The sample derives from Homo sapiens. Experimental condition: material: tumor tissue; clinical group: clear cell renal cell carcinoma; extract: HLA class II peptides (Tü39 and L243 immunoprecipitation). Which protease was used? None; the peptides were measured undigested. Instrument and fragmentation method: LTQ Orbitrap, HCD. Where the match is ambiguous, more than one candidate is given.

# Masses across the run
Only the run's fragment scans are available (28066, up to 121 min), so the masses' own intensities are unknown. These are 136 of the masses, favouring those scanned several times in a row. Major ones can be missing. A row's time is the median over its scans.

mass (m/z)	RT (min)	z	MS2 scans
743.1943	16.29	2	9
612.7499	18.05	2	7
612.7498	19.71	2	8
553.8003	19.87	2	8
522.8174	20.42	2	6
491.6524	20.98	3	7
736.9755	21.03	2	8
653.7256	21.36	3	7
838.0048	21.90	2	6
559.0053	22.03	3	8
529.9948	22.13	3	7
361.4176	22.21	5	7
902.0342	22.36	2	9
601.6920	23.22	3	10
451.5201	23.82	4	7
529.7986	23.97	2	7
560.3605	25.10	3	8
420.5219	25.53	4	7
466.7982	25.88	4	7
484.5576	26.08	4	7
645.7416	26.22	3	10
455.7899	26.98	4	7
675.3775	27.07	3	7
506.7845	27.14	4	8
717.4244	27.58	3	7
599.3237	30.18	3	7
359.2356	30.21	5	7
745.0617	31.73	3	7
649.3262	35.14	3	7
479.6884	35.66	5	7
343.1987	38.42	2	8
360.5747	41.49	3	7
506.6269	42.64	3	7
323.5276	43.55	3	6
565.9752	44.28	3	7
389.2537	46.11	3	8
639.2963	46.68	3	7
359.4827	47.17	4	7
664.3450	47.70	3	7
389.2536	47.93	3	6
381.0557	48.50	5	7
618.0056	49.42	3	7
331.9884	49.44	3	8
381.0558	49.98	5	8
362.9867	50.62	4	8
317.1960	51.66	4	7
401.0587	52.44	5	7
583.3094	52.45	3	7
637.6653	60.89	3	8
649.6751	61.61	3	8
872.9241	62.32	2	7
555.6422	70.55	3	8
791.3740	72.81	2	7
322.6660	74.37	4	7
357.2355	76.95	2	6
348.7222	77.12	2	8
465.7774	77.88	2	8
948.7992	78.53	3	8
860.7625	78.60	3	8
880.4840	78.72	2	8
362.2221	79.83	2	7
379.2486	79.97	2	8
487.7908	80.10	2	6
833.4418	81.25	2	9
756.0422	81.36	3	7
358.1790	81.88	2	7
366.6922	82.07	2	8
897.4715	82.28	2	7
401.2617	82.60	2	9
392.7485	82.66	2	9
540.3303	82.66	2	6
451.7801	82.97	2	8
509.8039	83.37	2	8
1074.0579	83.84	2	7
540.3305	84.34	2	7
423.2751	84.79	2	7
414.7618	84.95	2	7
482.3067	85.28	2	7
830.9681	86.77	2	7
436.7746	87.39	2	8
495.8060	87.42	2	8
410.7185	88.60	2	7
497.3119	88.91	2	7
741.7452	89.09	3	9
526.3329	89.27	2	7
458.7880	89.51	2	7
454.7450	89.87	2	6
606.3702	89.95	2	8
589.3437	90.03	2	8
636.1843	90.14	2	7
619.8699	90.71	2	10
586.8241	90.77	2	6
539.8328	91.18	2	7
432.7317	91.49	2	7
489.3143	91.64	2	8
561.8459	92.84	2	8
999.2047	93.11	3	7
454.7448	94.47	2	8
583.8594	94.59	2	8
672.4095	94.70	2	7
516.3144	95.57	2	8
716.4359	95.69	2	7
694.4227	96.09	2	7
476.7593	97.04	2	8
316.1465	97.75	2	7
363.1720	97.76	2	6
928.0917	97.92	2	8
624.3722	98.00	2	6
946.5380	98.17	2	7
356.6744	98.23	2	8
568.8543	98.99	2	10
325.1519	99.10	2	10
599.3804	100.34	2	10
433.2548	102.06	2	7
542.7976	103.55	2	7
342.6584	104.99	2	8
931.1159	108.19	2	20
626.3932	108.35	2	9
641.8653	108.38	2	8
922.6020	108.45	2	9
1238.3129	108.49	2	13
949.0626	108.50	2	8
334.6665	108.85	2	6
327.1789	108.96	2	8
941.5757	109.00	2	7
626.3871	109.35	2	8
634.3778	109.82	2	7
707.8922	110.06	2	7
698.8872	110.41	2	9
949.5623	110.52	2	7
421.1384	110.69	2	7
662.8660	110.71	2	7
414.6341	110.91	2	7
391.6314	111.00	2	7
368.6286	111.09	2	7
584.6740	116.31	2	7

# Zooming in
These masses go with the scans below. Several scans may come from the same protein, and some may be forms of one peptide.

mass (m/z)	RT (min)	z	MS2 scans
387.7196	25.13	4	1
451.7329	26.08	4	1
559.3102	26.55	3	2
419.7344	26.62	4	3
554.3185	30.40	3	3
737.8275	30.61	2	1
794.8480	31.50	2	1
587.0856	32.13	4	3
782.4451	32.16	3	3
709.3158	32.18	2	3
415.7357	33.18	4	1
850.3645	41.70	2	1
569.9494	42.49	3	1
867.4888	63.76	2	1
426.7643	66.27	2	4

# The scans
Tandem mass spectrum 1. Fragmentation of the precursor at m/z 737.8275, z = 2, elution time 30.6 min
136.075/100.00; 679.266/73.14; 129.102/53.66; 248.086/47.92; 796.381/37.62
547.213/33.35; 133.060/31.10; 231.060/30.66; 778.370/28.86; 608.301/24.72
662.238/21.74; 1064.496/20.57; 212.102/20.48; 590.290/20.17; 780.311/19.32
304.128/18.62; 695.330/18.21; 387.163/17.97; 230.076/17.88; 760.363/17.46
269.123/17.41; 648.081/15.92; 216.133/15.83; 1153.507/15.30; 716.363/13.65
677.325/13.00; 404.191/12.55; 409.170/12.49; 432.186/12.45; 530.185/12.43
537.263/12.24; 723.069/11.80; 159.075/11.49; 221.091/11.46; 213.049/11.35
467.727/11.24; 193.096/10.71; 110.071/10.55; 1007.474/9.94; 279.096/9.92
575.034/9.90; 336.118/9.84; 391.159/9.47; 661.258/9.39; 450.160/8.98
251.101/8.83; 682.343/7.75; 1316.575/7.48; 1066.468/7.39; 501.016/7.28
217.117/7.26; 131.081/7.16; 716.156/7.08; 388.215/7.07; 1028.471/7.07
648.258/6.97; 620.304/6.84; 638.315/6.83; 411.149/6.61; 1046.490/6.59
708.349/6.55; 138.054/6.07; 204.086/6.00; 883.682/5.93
Fragment assignments:
133.060 y1+ +N
248.086 y2+ +D
411.149 y3+ +Y
679.266 y6+ +PNG
780.311 y7+ +T
1066.468 y10+ +KAS
1153.507 y11+ +S
1316.575 y12+ +Y
159.075 b2+ +GT
409.170 b4+ +YS
537.263 b5+ +K
608.301 b6+ +A
695.330 b7+ +S
796.381 b8+ +T
1007.474 b10+ +PN
1064.496 b11+ +G
230.076 y2-H2O+
231.060 y2-NH3+
450.160 y4-H2O+
661.258 y6-H2O+
662.238 y6-NH3+
304.128 b3-H2O+
391.159 b4-H2O+
590.290 b6-H2O+
677.325 b7-H2O+
778.370 b8-H2O+
1046.490 b11-H2O+
131.081 a2+
193.096 GY-CO internal
212.102 PN internal
216.133 SK internal
221.091 GY internal
251.101 YS internal
269.123 PNG internal
279.096 YD internal
336.118 GYD internal
388.215 KAST internal
432.186 PNGY internal
547.213 PNGYD internal
136.075 imm. Y
Proposed peptides:
1. GTYSKASTPNGYDN	99%
From: Fibrinogen gamma chain (FGG, P02679)

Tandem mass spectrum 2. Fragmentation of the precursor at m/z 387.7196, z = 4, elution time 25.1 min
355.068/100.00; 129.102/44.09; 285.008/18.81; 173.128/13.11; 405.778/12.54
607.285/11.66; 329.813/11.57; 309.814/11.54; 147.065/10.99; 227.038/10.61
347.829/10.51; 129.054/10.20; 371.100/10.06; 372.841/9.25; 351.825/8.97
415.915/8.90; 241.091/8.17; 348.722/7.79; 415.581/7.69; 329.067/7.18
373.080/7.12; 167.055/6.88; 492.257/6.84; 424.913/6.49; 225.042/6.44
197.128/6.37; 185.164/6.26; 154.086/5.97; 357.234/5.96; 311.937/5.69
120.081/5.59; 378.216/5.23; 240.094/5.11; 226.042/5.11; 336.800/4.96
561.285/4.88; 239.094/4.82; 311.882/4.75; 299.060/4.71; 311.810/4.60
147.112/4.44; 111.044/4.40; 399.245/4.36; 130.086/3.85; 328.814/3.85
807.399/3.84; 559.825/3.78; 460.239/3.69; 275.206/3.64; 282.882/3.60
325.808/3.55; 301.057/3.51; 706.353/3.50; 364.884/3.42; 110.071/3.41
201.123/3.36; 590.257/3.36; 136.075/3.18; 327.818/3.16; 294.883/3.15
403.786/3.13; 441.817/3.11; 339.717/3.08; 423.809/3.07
Fragment assignments:
147.112 y1+ +K
275.206 y2+ +K
378.216 y3+ +C
492.257 y4+ +N
607.285 y5+ +D
706.353 y6+ +V
807.399 y7+ +T
561.285 y10++ +NSI
129.102 y1-H2O+
130.086 y1-NH3+
590.257 y5-NH3+
Proposed peptides:
1. KGKINSITVDNCKK	90%
From: Adenylyl cyclase-associated protein 1 (CAP1, Q01518)

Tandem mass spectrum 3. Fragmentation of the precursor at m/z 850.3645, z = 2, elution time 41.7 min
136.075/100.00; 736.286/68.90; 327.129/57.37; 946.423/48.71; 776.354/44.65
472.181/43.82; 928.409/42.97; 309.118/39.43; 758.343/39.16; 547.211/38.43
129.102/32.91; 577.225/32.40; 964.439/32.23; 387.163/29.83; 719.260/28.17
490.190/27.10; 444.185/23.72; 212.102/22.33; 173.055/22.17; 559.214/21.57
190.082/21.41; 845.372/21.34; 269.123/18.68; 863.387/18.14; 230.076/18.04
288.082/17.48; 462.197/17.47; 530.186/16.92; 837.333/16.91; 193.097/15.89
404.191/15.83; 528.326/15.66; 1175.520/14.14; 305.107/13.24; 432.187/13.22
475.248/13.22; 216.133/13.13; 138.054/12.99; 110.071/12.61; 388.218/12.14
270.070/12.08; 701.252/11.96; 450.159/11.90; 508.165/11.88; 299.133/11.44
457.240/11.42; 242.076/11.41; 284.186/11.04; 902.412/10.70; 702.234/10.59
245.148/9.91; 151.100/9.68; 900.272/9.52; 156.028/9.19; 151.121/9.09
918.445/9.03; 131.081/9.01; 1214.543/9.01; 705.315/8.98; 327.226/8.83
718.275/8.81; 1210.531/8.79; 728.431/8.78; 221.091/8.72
Fragment assignments:
190.082 y2+ +NG
305.107 y3+ +D
736.286 y7+
837.333 y8+ +T
1210.531 y12+
327.129 b4+
490.190 b5+ +Y
577.225 b6+ +S
705.315 b7+ +K
776.354 b8+ +A
863.387 b9+ +S
964.439 b10+ +T
1175.520 b12+ +PN
173.055 y2-NH3+
288.082 y3-NH3+
450.159 y4-H2O+
508.165 y5-NH3+
718.275 y7-H2O+
719.260 y7-NH3+
309.118 b4-H2O+
472.181 b5-H2O+
559.214 b6-H2O+
758.343 b8-H2O+
845.372 b9-H2O+
946.423 b10-H2O+
1214.543 b13-H2O+
299.133 a4+
462.197 a5+
193.097 GY-CO internal
212.102 PN internal
216.133 SK internal
221.091 GY internal
230.076 DN internal
269.123 PNG internal
388.218 KAST internal
432.187 PNGY internal
547.211 PNGYD internal
136.075 imm. Y
Proposed peptides:
1. [Gln->pyro-Glu]-QGGTYSKASTPNGYDNG	99%
From: Fibrinogen gamma chain (FGG, P02679)

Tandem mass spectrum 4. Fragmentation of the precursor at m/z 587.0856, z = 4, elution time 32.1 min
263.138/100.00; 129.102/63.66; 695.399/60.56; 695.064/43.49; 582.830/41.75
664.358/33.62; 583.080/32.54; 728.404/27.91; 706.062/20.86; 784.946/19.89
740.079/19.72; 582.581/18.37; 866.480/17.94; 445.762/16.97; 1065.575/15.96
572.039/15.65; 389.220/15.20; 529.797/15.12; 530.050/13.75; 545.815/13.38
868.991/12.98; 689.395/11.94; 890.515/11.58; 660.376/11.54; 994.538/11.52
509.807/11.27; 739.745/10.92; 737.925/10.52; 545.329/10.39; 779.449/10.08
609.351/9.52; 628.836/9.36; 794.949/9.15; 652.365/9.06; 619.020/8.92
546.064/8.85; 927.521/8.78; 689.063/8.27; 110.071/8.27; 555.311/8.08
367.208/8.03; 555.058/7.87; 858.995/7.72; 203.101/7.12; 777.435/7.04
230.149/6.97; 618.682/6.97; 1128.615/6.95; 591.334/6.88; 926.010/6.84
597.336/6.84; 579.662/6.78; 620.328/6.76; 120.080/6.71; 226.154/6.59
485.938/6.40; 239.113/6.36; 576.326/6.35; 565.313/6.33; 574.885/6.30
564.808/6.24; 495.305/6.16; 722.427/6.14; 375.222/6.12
Fragment assignments:
263.138 y2+ +PF
1128.615 y11+
564.808 y11++
628.836 y12++ +Q
664.358 y13++ +A
728.404 y14++ +K
485.938 y14+++
784.946 y15++ +L
868.991 y17++ +PA
579.662 y17+++
926.010 y18++ +N
660.376 y19+++ +K
706.062 y20+++ +H
529.797 y20++++
739.745 y21+++ +T
555.058 y21++++
230.149 b2+ +KT
367.208 b3+ +H
495.305 b4+ +K
609.351 b5+ +N
777.435 b7+ +PA
389.220 b7++
890.515 b8+ +L
445.762 b8++
509.807 b9++ +K
545.329 b10++ +A
779.449 b15++
652.365 b19+++
695.064 b20+++ +K
620.328 y12-NH3++
591.334 b5-H2O+
582.581 prec-H2O++++
582.830 prec-NH3++++
226.154 PK internal
239.113 TH internal
110.071 imm. H
120.080 imm. F
530.050 y20++++ isotope
555.311 y21++++ isotope
565.313 y11++ isotope
583.080 prec-NH3++++ isotope
695.399 b20+++ isotope
740.079 y21+++ isotope
Proposed peptides:
1. KTHKNPALKAQSGPVRSGPKPF	99%
From: Adenylyl cyclase-associated protein 1 (CAP1, Q01518)

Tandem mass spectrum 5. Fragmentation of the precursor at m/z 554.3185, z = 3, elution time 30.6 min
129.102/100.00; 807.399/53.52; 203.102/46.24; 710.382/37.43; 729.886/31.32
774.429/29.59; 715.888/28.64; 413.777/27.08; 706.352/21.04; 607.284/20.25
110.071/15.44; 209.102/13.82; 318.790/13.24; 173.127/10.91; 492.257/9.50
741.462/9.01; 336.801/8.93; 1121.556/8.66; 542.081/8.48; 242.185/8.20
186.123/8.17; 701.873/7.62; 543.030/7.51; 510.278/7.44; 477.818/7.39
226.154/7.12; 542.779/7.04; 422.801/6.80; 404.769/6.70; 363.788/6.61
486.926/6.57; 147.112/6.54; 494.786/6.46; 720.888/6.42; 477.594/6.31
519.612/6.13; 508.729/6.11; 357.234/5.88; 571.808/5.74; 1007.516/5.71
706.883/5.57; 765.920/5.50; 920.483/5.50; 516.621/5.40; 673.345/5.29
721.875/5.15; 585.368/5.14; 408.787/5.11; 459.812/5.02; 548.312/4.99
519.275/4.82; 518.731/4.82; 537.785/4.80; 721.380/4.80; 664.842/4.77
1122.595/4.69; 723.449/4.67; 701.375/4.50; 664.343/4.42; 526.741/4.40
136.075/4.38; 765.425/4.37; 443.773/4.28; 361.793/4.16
Relative to scan 2, this peptide measures about 113.08 Da heavier. The peaks in common include that scan's y1+, y4+, y5+, y6+ and y7+.
Fragment assignments:
147.112 y1+ +K
492.257 y4+ +NCK
607.284 y5+ +D
706.352 y6+ +V
807.399 y7+ +T
920.483 y8+ +I
1007.516 y9+ +S
1121.556 y10+ +N
710.382 y13++ +GKI
774.429 y14++ +K
516.621 y14+++
242.185 b2+ +IK
741.462 b7+
129.102 y1-H2O+
701.375 y13-H2O++
701.873 y13-NH3++
765.425 y14-H2O++
765.920 y14-NH3++
723.449 b7-H2O+
548.312 prec-H2O+++
Proposed peptides:
1. IKGKINSITVDNCKK	99%
From: Adenylyl cyclase-associated protein 1 (CAP1, Q01518)

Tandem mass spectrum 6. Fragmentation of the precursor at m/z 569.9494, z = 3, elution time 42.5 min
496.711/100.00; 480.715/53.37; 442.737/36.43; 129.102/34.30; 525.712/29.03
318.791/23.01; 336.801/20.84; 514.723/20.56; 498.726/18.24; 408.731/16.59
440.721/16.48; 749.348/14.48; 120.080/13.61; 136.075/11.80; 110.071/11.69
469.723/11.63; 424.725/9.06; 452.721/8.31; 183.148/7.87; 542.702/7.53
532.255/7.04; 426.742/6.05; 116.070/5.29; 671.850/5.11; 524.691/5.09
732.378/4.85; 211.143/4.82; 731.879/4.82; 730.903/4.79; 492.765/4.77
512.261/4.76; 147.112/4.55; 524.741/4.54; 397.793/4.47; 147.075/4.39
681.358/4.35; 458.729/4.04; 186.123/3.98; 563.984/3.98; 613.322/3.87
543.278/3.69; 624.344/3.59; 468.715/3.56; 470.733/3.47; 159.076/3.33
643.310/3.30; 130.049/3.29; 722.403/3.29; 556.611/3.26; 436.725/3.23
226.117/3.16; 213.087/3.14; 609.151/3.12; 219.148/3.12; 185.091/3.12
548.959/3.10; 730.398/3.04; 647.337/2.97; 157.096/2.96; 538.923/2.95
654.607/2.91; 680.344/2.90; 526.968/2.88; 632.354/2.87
Fragment assignments:
147.112 y1+ +K
643.310 y12++
749.348 y14++ +PD
532.255 y15+++ +P
211.143 b2+ +LP
129.102 y1-H2O+
183.148 a2+
110.071 imm. H
120.080 imm. F
Proposed peptides:
1. LPPDAEGPHGQFVSEK	90%
From: Carbonyl reductase [NADPH] 1 (CBR1, P16152)

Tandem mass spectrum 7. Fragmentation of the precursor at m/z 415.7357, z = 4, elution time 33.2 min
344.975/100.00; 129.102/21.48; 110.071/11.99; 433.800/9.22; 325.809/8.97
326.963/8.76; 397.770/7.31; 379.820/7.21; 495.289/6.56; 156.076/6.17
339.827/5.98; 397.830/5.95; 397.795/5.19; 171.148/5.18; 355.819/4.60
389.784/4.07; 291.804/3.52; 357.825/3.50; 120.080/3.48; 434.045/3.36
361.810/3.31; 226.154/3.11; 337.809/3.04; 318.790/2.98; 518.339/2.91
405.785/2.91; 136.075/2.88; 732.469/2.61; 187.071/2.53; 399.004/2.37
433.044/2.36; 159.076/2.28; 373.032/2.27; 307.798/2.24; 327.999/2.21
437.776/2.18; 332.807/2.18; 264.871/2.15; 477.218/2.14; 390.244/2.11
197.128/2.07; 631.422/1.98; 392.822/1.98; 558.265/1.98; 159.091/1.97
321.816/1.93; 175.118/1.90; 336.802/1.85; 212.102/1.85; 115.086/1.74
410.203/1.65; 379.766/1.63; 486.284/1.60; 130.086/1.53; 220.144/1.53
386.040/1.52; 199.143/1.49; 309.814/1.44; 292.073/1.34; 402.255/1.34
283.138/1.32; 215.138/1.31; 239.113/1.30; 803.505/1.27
Fragment assignments:
390.244 y3+ +SRK
518.339 y4+ +K
631.422 y5+ +L
732.469 y6+ +T
803.505 y7+ +A
402.255 y7++
437.776 y8++ +A
495.289 y9++ +D
558.265 b5+
129.102 y1-H2O+
130.086 y1-NH3+
486.284 y9-H2O++
410.203 b4-NH3+
Proposed peptides:
1. SKPNMIDAATLKSRK	90%
From: Fibrinogen gamma chain (FGG, P02679)

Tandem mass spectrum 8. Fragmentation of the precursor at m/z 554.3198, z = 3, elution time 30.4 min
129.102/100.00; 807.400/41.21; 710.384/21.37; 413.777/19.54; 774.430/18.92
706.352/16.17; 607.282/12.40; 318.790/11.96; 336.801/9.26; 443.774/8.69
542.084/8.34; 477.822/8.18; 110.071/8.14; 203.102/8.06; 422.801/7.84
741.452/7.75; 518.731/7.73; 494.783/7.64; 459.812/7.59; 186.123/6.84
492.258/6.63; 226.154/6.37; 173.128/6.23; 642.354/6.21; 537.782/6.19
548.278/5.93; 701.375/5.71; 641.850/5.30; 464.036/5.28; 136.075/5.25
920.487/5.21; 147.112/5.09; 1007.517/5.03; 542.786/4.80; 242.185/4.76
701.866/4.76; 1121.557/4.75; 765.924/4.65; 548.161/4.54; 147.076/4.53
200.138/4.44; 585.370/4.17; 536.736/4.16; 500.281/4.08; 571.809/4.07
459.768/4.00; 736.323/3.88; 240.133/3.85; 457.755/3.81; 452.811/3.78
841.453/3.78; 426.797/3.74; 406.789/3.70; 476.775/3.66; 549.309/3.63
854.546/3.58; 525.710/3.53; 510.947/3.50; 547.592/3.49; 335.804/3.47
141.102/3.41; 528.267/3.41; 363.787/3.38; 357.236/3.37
The same precursor as scan 5 and at about the same time. Recurring here: that scan's y5+, y6+, y7+, y8+, y9+, y10+, y13++ and y14++.
Fragment assignments:
147.112 y1+ +K
492.258 y4+ +NCK
607.282 y5+ +D
706.352 y6+ +V
807.400 y7+ +T
920.487 y8+ +I
1007.517 y9+ +S
1121.557 y10+ +N
710.384 y13++ +GKI
774.430 y14++ +K
242.185 b2+ +IK
741.452 b7+
854.546 b8+ +I
129.102 y1-H2O+
701.375 y13-H2O++
701.866 y13-NH3++
765.924 y14-NH3++
141.102 b3-H2O++
Proposed peptides:
1. IKGKINSITVDNCKK	99%
From: Adenylyl cyclase-associated protein 1 (CAP1, Q01518)

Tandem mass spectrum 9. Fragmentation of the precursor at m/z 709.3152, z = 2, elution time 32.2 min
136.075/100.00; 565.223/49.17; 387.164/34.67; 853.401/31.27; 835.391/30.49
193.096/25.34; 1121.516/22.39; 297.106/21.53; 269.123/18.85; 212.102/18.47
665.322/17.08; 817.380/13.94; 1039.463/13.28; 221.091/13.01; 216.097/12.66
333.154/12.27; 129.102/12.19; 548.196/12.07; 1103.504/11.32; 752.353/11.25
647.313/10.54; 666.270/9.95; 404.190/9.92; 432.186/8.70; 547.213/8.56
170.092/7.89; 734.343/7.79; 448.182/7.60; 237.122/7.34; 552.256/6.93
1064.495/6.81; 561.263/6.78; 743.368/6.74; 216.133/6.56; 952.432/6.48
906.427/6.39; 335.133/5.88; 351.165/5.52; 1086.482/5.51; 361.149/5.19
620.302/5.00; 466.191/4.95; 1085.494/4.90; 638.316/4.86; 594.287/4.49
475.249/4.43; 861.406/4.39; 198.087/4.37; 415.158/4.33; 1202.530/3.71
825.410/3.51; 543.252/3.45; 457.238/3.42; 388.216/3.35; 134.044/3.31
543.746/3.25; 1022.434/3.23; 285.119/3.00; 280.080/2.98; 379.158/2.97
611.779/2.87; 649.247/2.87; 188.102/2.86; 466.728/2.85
Fragment assignments:
134.044 y1+ +D
297.106 y2+ +Y
565.223 y5+ +PNG
666.270 y6+ +T
952.432 y9+ +KAS
1039.463 y10+ +S
1202.530 y11+ +Y
216.097 b3+ +GGT
379.158 b4+ +Y
466.191 b5+ +S
594.287 b6+ +K
665.322 b7+ +A
752.353 b8+ +S
853.401 b9+ +T
1064.495 b11+ +PN
1121.516 b12+ +G
561.263 b12++
547.213 y5-H2O+
548.196 y5-NH3+
649.247 y6-NH3+
1022.434 y10-NH3+
198.087 b3-H2O+
361.149 b4-H2O+
448.182 b5-H2O+
647.313 b7-H2O+
734.343 b8-H2O+
835.391 b9-H2O+
466.728 b10-H2O++
1103.504 b12-H2O+
552.256 b12-H2O++
188.102 a3+
351.165 a4+
825.410 a9+
193.096 GY-CO internal
212.102 PN internal
216.133 SK internal
221.091 GY internal
269.123 PNG internal
335.133 NGY internal
388.216 KAST internal
432.186 PNGY internal
136.075 imm. Y
Proposed peptides:
1. GGTYSKASTPNGYD	99%
From: Fibrinogen gamma chain (FGG, P02679)

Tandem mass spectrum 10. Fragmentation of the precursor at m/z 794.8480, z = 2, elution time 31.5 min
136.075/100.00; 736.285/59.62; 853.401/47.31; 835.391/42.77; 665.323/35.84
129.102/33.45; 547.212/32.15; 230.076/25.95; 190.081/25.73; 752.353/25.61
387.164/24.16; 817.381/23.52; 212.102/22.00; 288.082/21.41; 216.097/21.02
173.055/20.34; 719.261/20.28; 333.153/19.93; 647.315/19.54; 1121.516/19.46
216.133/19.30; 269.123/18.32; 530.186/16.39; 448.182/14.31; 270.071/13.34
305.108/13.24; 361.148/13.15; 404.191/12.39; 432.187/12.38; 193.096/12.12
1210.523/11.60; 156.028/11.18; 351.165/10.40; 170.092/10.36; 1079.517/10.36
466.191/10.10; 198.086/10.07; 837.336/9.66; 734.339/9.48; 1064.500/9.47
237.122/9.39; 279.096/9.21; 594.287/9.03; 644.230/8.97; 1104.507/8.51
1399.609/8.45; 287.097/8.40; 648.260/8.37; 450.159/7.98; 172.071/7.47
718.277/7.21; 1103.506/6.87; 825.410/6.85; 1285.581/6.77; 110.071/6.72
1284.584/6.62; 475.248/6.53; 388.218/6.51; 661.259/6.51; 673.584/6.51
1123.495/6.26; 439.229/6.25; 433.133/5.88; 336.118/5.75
Relative to scan 9, the neutral mass is about 171.07 Da heavier. Recurring here: that scan's b3+, b5+, b6+, b7+, b8+, b9+, b11+ and b12+. Shifted by that mass: that scan's y1+ to 305.108 (y3+ here), y5+ to 736.285 (y7+ here), y6+ to 837.336 (y8+ here), y9+ to 1123.495 (y11+ here), y10+ to 1210.523 (y12+ here).
Fragment assignments:
190.081 y2+ +NG
305.108 y3+ +D
736.285 y7+
837.336 y8+ +T
1123.495 y11+ +KAS
1210.523 y12+ +S
216.097 b3+ +GGT
466.191 b5+ +YS
594.287 b6+ +K
665.323 b7+ +A
752.353 b8+ +S
853.401 b9+ +T
1064.500 b11+ +PN
1121.516 b12+ +G
1284.584 b13+ +Y
1399.609 b14+ +D
172.071 y2-H2O+
173.055 y2-NH3+
287.097 y3-H2O+
288.082 y3-NH3+
450.159 y4-H2O+
718.277 y7-H2O+
719.261 y7-NH3+
198.086 b3-H2O+
361.148 b4-H2O+
448.182 b5-H2O+
647.315 b7-H2O+
734.339 b8-H2O+
835.391 b9-H2O+
1103.506 b12-H2O+
825.410 a9+
212.102 PN internal
216.133 SK internal
230.076 DN internal
269.123 PNG internal
279.096 YD internal
336.118 GYD internal
388.218 KAST internal
432.187 PNGY internal
547.212 PNGYD internal
661.259 PNGYDN internal
136.075 imm. Y
1104.507 b12-H2O+ isotope
1285.581 b13+ isotope
Proposed peptides:
1. GGTYSKASTPNGYDNG	99%
From: Fibrinogen gamma chain (FGG, P02679)

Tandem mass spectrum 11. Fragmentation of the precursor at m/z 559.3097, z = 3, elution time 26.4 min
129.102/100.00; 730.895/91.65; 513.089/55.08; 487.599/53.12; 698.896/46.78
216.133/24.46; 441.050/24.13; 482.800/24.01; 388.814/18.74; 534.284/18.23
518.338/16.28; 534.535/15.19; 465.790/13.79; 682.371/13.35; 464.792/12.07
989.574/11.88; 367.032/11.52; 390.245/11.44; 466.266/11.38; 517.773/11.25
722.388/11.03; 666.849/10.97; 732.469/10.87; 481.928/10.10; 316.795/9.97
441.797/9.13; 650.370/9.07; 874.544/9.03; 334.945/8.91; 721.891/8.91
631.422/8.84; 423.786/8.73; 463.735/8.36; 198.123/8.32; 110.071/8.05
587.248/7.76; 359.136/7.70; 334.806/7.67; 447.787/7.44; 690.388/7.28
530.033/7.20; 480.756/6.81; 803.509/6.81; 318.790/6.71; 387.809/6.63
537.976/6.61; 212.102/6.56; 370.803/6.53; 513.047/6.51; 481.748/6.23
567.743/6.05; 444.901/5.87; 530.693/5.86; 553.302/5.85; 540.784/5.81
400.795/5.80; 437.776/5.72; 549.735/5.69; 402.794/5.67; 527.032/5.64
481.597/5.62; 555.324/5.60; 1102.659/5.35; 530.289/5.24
Against scan 7, the neutral mass is about 15.99 Da heavier. Shared peaks include scan 7's y3+, y4+, y5+, y6+, y7+ and y8++.
Fragment assignments:
390.245 y3+ +SRK
518.338 y4+ +K
631.422 y5+ +L
732.469 y6+ +T
803.509 y7+ +A
874.544 y8+ +A
437.776 y8++
989.574 y9+ +D
1102.659 y10+ +I
682.371 y12++ +NM[Oxidation]
730.895 y13++ +P
487.599 y13+++
216.133 b2+ +SK
129.102 y1-H2O+
650.370 y12-CH4SO++
698.896 y13-CH4SO++
721.891 y13-H2O++
722.388 y13-NH3++
198.123 b2-H2O+
537.976 prec-CH4SO+++
553.302 prec-H2O+++
359.136 PNM[Oxidation] internal
587.248 PNM[Oxidation]ID internal
Proposed peptides:
1. SKPNM[Oxidation]IDAATLKSRK	99%
From: Fibrinogen gamma chain (FGG, P02679)

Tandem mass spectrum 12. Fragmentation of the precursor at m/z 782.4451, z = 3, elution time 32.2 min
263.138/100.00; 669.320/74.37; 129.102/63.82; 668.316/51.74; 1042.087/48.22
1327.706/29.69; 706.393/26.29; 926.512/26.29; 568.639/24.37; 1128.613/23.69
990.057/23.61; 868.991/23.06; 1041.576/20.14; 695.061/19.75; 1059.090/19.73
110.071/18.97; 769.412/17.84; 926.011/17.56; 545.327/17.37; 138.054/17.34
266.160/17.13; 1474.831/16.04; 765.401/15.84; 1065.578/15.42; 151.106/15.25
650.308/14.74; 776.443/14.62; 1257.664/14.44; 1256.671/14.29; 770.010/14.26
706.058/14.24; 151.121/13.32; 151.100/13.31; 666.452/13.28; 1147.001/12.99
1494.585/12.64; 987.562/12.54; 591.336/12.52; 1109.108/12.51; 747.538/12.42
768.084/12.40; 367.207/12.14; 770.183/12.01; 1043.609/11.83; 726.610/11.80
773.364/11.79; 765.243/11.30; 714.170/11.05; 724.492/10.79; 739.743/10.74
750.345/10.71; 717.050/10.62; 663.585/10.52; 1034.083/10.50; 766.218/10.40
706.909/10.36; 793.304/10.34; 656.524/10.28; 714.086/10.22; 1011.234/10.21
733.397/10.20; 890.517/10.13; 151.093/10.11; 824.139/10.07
Same neutral mass as scan 4, in a different charge state and at about the same time. Recurring here: that scan's b8+, b10++, y2+, y11+, y17++, y18++, y20+++ and y21+++.
Fragment assignments:
263.138 y2+ +PF
1041.576 y10+
1128.613 y11+ +S
1256.671 y12+ +Q
1327.706 y13+ +A
868.991 y17++
926.011 y18++ +N
990.057 y19++ +K
706.058 y20+++ +H
1109.108 y21++ +T
739.743 y21+++
367.207 b3+ +KTH
706.393 b6+ +KNP
890.517 b8+ +AL
545.327 b10++ +KA
1042.087 b20++
591.336 b5-H2O+
776.443 prec-H2O+++
110.071 imm. H
926.512 y18++ isotope
1257.664 y12+ isotope
Proposed peptides:
1. KTHKNPALKAQSGPVRSGPKPF	99%
From: Adenylyl cyclase-associated protein 1 (CAP1, Q01518)

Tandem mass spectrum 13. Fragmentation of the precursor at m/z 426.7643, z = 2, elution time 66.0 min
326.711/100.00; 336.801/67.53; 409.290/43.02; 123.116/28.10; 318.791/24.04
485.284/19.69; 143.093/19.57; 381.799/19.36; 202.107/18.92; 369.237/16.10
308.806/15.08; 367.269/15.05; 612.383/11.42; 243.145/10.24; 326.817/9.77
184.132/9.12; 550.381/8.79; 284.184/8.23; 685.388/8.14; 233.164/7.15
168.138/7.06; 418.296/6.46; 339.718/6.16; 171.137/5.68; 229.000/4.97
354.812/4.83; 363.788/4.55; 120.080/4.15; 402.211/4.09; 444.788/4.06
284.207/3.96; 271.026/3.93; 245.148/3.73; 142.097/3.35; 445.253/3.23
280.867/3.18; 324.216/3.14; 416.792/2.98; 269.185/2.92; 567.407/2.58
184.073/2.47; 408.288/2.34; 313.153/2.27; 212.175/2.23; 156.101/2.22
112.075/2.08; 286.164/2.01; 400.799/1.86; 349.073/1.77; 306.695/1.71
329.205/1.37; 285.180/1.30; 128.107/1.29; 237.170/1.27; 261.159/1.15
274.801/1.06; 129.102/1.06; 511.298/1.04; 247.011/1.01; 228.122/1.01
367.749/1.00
Fragment assignments: none made
Proposed peptides: no confident match

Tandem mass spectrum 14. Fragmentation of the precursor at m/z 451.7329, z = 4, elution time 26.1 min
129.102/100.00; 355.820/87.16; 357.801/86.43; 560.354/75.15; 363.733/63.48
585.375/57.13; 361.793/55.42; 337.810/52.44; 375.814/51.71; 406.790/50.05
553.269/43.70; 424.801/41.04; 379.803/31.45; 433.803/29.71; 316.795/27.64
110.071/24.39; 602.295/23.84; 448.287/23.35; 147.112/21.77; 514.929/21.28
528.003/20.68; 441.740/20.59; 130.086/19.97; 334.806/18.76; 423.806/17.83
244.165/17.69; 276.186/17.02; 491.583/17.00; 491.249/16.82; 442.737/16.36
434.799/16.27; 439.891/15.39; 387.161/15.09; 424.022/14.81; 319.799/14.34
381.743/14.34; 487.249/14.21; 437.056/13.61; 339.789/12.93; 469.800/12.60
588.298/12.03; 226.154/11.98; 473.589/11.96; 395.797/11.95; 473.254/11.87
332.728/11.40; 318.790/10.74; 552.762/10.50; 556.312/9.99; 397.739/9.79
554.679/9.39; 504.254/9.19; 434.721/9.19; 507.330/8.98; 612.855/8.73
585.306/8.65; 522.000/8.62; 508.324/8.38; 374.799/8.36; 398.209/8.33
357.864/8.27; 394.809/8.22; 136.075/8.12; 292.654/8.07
Fragment assignments:
147.112 y1+ +K
487.249 y5+
292.654 y6++ +P
473.254 y13+++
387.161 b3+ +DRD
439.891 b11+++
491.249 b13+++ +PG
514.929 b14+++ +A
553.269 b15+++ +D
129.102 y1-H2O+
130.086 y1-NH3+
552.762 b9-NH3++
602.295 b10-NH3++
136.075 imm. Y
473.589 y13+++ isotope
491.583 b13+++ isotope
Proposed peptides:
1. DRDTYRRSAVPPGADK	85%
2. something else	15%
From: Small ribosomal subunit protein eS10 (RPS10, P46783)

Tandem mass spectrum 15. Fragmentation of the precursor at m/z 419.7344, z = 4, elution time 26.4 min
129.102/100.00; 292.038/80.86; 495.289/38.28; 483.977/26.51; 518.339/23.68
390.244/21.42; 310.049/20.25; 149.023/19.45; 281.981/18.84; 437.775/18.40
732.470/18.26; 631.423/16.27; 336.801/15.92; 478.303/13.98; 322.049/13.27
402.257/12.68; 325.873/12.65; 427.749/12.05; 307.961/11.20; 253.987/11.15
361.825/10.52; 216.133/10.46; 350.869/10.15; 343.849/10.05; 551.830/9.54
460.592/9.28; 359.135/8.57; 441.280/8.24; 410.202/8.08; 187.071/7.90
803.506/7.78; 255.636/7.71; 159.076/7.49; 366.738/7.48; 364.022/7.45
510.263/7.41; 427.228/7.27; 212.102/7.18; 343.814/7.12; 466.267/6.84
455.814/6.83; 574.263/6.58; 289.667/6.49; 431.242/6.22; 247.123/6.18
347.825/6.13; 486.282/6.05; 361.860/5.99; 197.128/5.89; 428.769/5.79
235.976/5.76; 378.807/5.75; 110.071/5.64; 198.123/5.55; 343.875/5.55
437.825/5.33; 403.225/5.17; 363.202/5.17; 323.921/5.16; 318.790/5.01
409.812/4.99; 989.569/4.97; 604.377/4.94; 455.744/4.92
Same neutral mass as scan 11, at another charge and at about the same time. Recurring here: that scan's b2+, y3+, y4+, y5+, y6+, y7+, y8++ and y9+.
Fragment assignments:
390.244 y3+ +SRK
518.339 y4+ +K
631.423 y5+ +L
732.470 y6+ +T
366.738 y6++
803.506 y7+ +A
402.257 y7++
437.775 y8++ +A
989.569 y9+ +D
495.289 y9++
551.830 y10++ +I
216.133 b2+ +SK
427.228 b4+ +PN
574.263 b5+ +M[Oxidation]
129.102 y1-H2O+
428.769 y8-H2O++
486.282 y9-H2O++
198.123 b2-H2O+
410.202 b4-NH3+
510.263 b5-CH4SO+
359.135 PNM[Oxidation] internal
Proposed peptides:
1. SKPNM[Oxidation]IDAATLKSRK	99%
From: Fibrinogen gamma chain (FGG, P02679)

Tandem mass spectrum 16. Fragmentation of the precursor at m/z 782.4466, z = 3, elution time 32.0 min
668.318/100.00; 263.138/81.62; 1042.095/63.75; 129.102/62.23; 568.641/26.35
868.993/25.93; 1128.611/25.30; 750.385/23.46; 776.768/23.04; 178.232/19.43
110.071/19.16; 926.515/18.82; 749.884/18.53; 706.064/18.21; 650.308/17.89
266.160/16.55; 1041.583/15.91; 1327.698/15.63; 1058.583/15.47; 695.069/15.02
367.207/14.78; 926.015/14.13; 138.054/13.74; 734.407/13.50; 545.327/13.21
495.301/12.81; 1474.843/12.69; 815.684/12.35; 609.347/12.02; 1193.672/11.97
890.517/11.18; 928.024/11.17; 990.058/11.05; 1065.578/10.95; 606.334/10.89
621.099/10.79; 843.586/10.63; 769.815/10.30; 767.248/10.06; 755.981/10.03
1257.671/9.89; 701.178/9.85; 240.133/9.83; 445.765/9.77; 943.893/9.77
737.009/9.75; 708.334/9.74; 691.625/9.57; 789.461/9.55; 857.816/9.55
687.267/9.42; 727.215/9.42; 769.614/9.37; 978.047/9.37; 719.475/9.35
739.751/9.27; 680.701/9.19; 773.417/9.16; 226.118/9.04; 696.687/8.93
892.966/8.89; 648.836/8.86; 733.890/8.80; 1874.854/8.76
The same precursor as scan 12 and at about the same time. Recurring here: scan 12's y2+, y10+, y11+, y13+, y17++, y18++, y19++ and y20+++.
Fragment assignments:
263.138 y2+ +PF
1041.583 y10+
1128.611 y11+ +S
1327.698 y13+ +AQ
868.993 y17++
926.015 y18++ +N
990.058 y19++ +K
1058.583 y20++ +H
706.064 y20+++
367.207 b3+ +KTH
495.301 b4+ +K
609.347 b5+ +N
890.517 b8+ +PAL
445.765 b8++
545.327 b10++ +KA
978.047 b19++
1042.095 b20++ +K
776.768 prec-NH3+++
110.071 imm. H
926.515 y18++ isotope
Proposed peptides:
1. KTHKNPALKAQSGPVRSGPKPF	99%
From: Adenylyl cyclase-associated protein 1 (CAP1, Q01518)

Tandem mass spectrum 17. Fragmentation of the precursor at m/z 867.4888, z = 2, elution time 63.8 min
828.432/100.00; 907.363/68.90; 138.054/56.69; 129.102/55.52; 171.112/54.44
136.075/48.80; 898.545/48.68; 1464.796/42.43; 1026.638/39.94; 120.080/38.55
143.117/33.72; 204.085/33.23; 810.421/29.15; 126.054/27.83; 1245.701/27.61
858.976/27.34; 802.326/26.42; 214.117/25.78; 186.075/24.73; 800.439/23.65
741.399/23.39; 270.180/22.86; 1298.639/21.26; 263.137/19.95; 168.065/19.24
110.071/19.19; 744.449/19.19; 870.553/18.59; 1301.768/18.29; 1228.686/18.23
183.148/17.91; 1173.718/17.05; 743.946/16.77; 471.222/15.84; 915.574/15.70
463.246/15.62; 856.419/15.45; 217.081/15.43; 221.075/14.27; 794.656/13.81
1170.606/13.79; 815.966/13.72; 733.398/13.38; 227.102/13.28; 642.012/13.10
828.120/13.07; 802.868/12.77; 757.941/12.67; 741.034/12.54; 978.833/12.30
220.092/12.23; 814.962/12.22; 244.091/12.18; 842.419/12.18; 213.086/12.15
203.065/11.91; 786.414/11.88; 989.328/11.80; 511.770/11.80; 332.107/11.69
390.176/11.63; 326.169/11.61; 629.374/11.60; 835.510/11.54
Fragment assignments:
220.092 y2+ +NS
1464.796 y12+
171.112 b2+ +GI
270.180 b3+ +V
898.545 b8+
1026.638 b9+ +K
1173.718 b10+ +F
1301.768 b11+ +Q
757.941 b13++ +NV
814.962 b14++ +N
203.065 y2-NH3+
143.117 a2+
870.553 a8+
858.976 prec-NH3++
390.176 FQN internal
629.374 PLRYV internal
120.080 imm. F
136.075 imm. Y
Proposed peptides:
1. GIVPLRYVKFQNVNS	99%
From: Thioredoxin-like protein 1 (TXNL1, O43396)
Further peaks fit a co-eluting peptide: LPSRTWSPPFESEDS/2 at m/z 867.90, with y2+ 221.075, b6+ 741.399, b7+ 828.432, y8+ 907.363, b11+ 1298.639

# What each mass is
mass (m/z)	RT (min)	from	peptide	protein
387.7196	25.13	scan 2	KGKINSITVDNCKK	CAP1
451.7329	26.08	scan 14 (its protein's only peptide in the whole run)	DRDTYRRSAVPPGADK	RPS10 (rests on one peptide)
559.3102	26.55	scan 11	SKPNM[Oxidation]IDAATLKSRK	FGG
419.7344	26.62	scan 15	SKPNM[Oxidation]IDAATLKSRK	FGG
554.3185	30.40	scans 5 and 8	IKGKINSITVDNCKK	CAP1
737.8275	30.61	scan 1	GTYSKASTPNGYDN	FGG
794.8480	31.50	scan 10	GGTYSKASTPNGYDNG	FGG
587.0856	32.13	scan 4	KTHKNPALKAQSGPVRSGPKPF	CAP1
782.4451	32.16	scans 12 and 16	KTHKNPALKAQSGPVRSGPKPF	CAP1
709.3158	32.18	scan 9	GGTYSKASTPNGYD	FGG
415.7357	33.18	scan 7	SKPNMIDAATLKSRK	FGG
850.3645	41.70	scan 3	[Gln->pyro-Glu]-QGGTYSKASTPNGYDNG	FGG
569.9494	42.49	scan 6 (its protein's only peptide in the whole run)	LPPDAEGPHGQFVSEK	CBR1 (rests on one peptide)
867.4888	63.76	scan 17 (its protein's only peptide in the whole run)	GIVPLRYVKFQNVNS	TXNL1 (rests on one peptide)
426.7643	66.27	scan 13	not assigned	-

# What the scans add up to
- Scans 1, 3, 7, 9, 10, 11 and 15: 5 peptides of Fibrinogen gamma chain (FGG, P02679). These scans cover residues 100-114 and 376-392 of its 453 residues.
- Scans 2, 4, 5, 8, 12 and 16: 3 peptides of Adenylyl cyclase-associated protein 1 (CAP1, Q01518). These scans cover residues 279-300 and 363-377 of its 475 residues.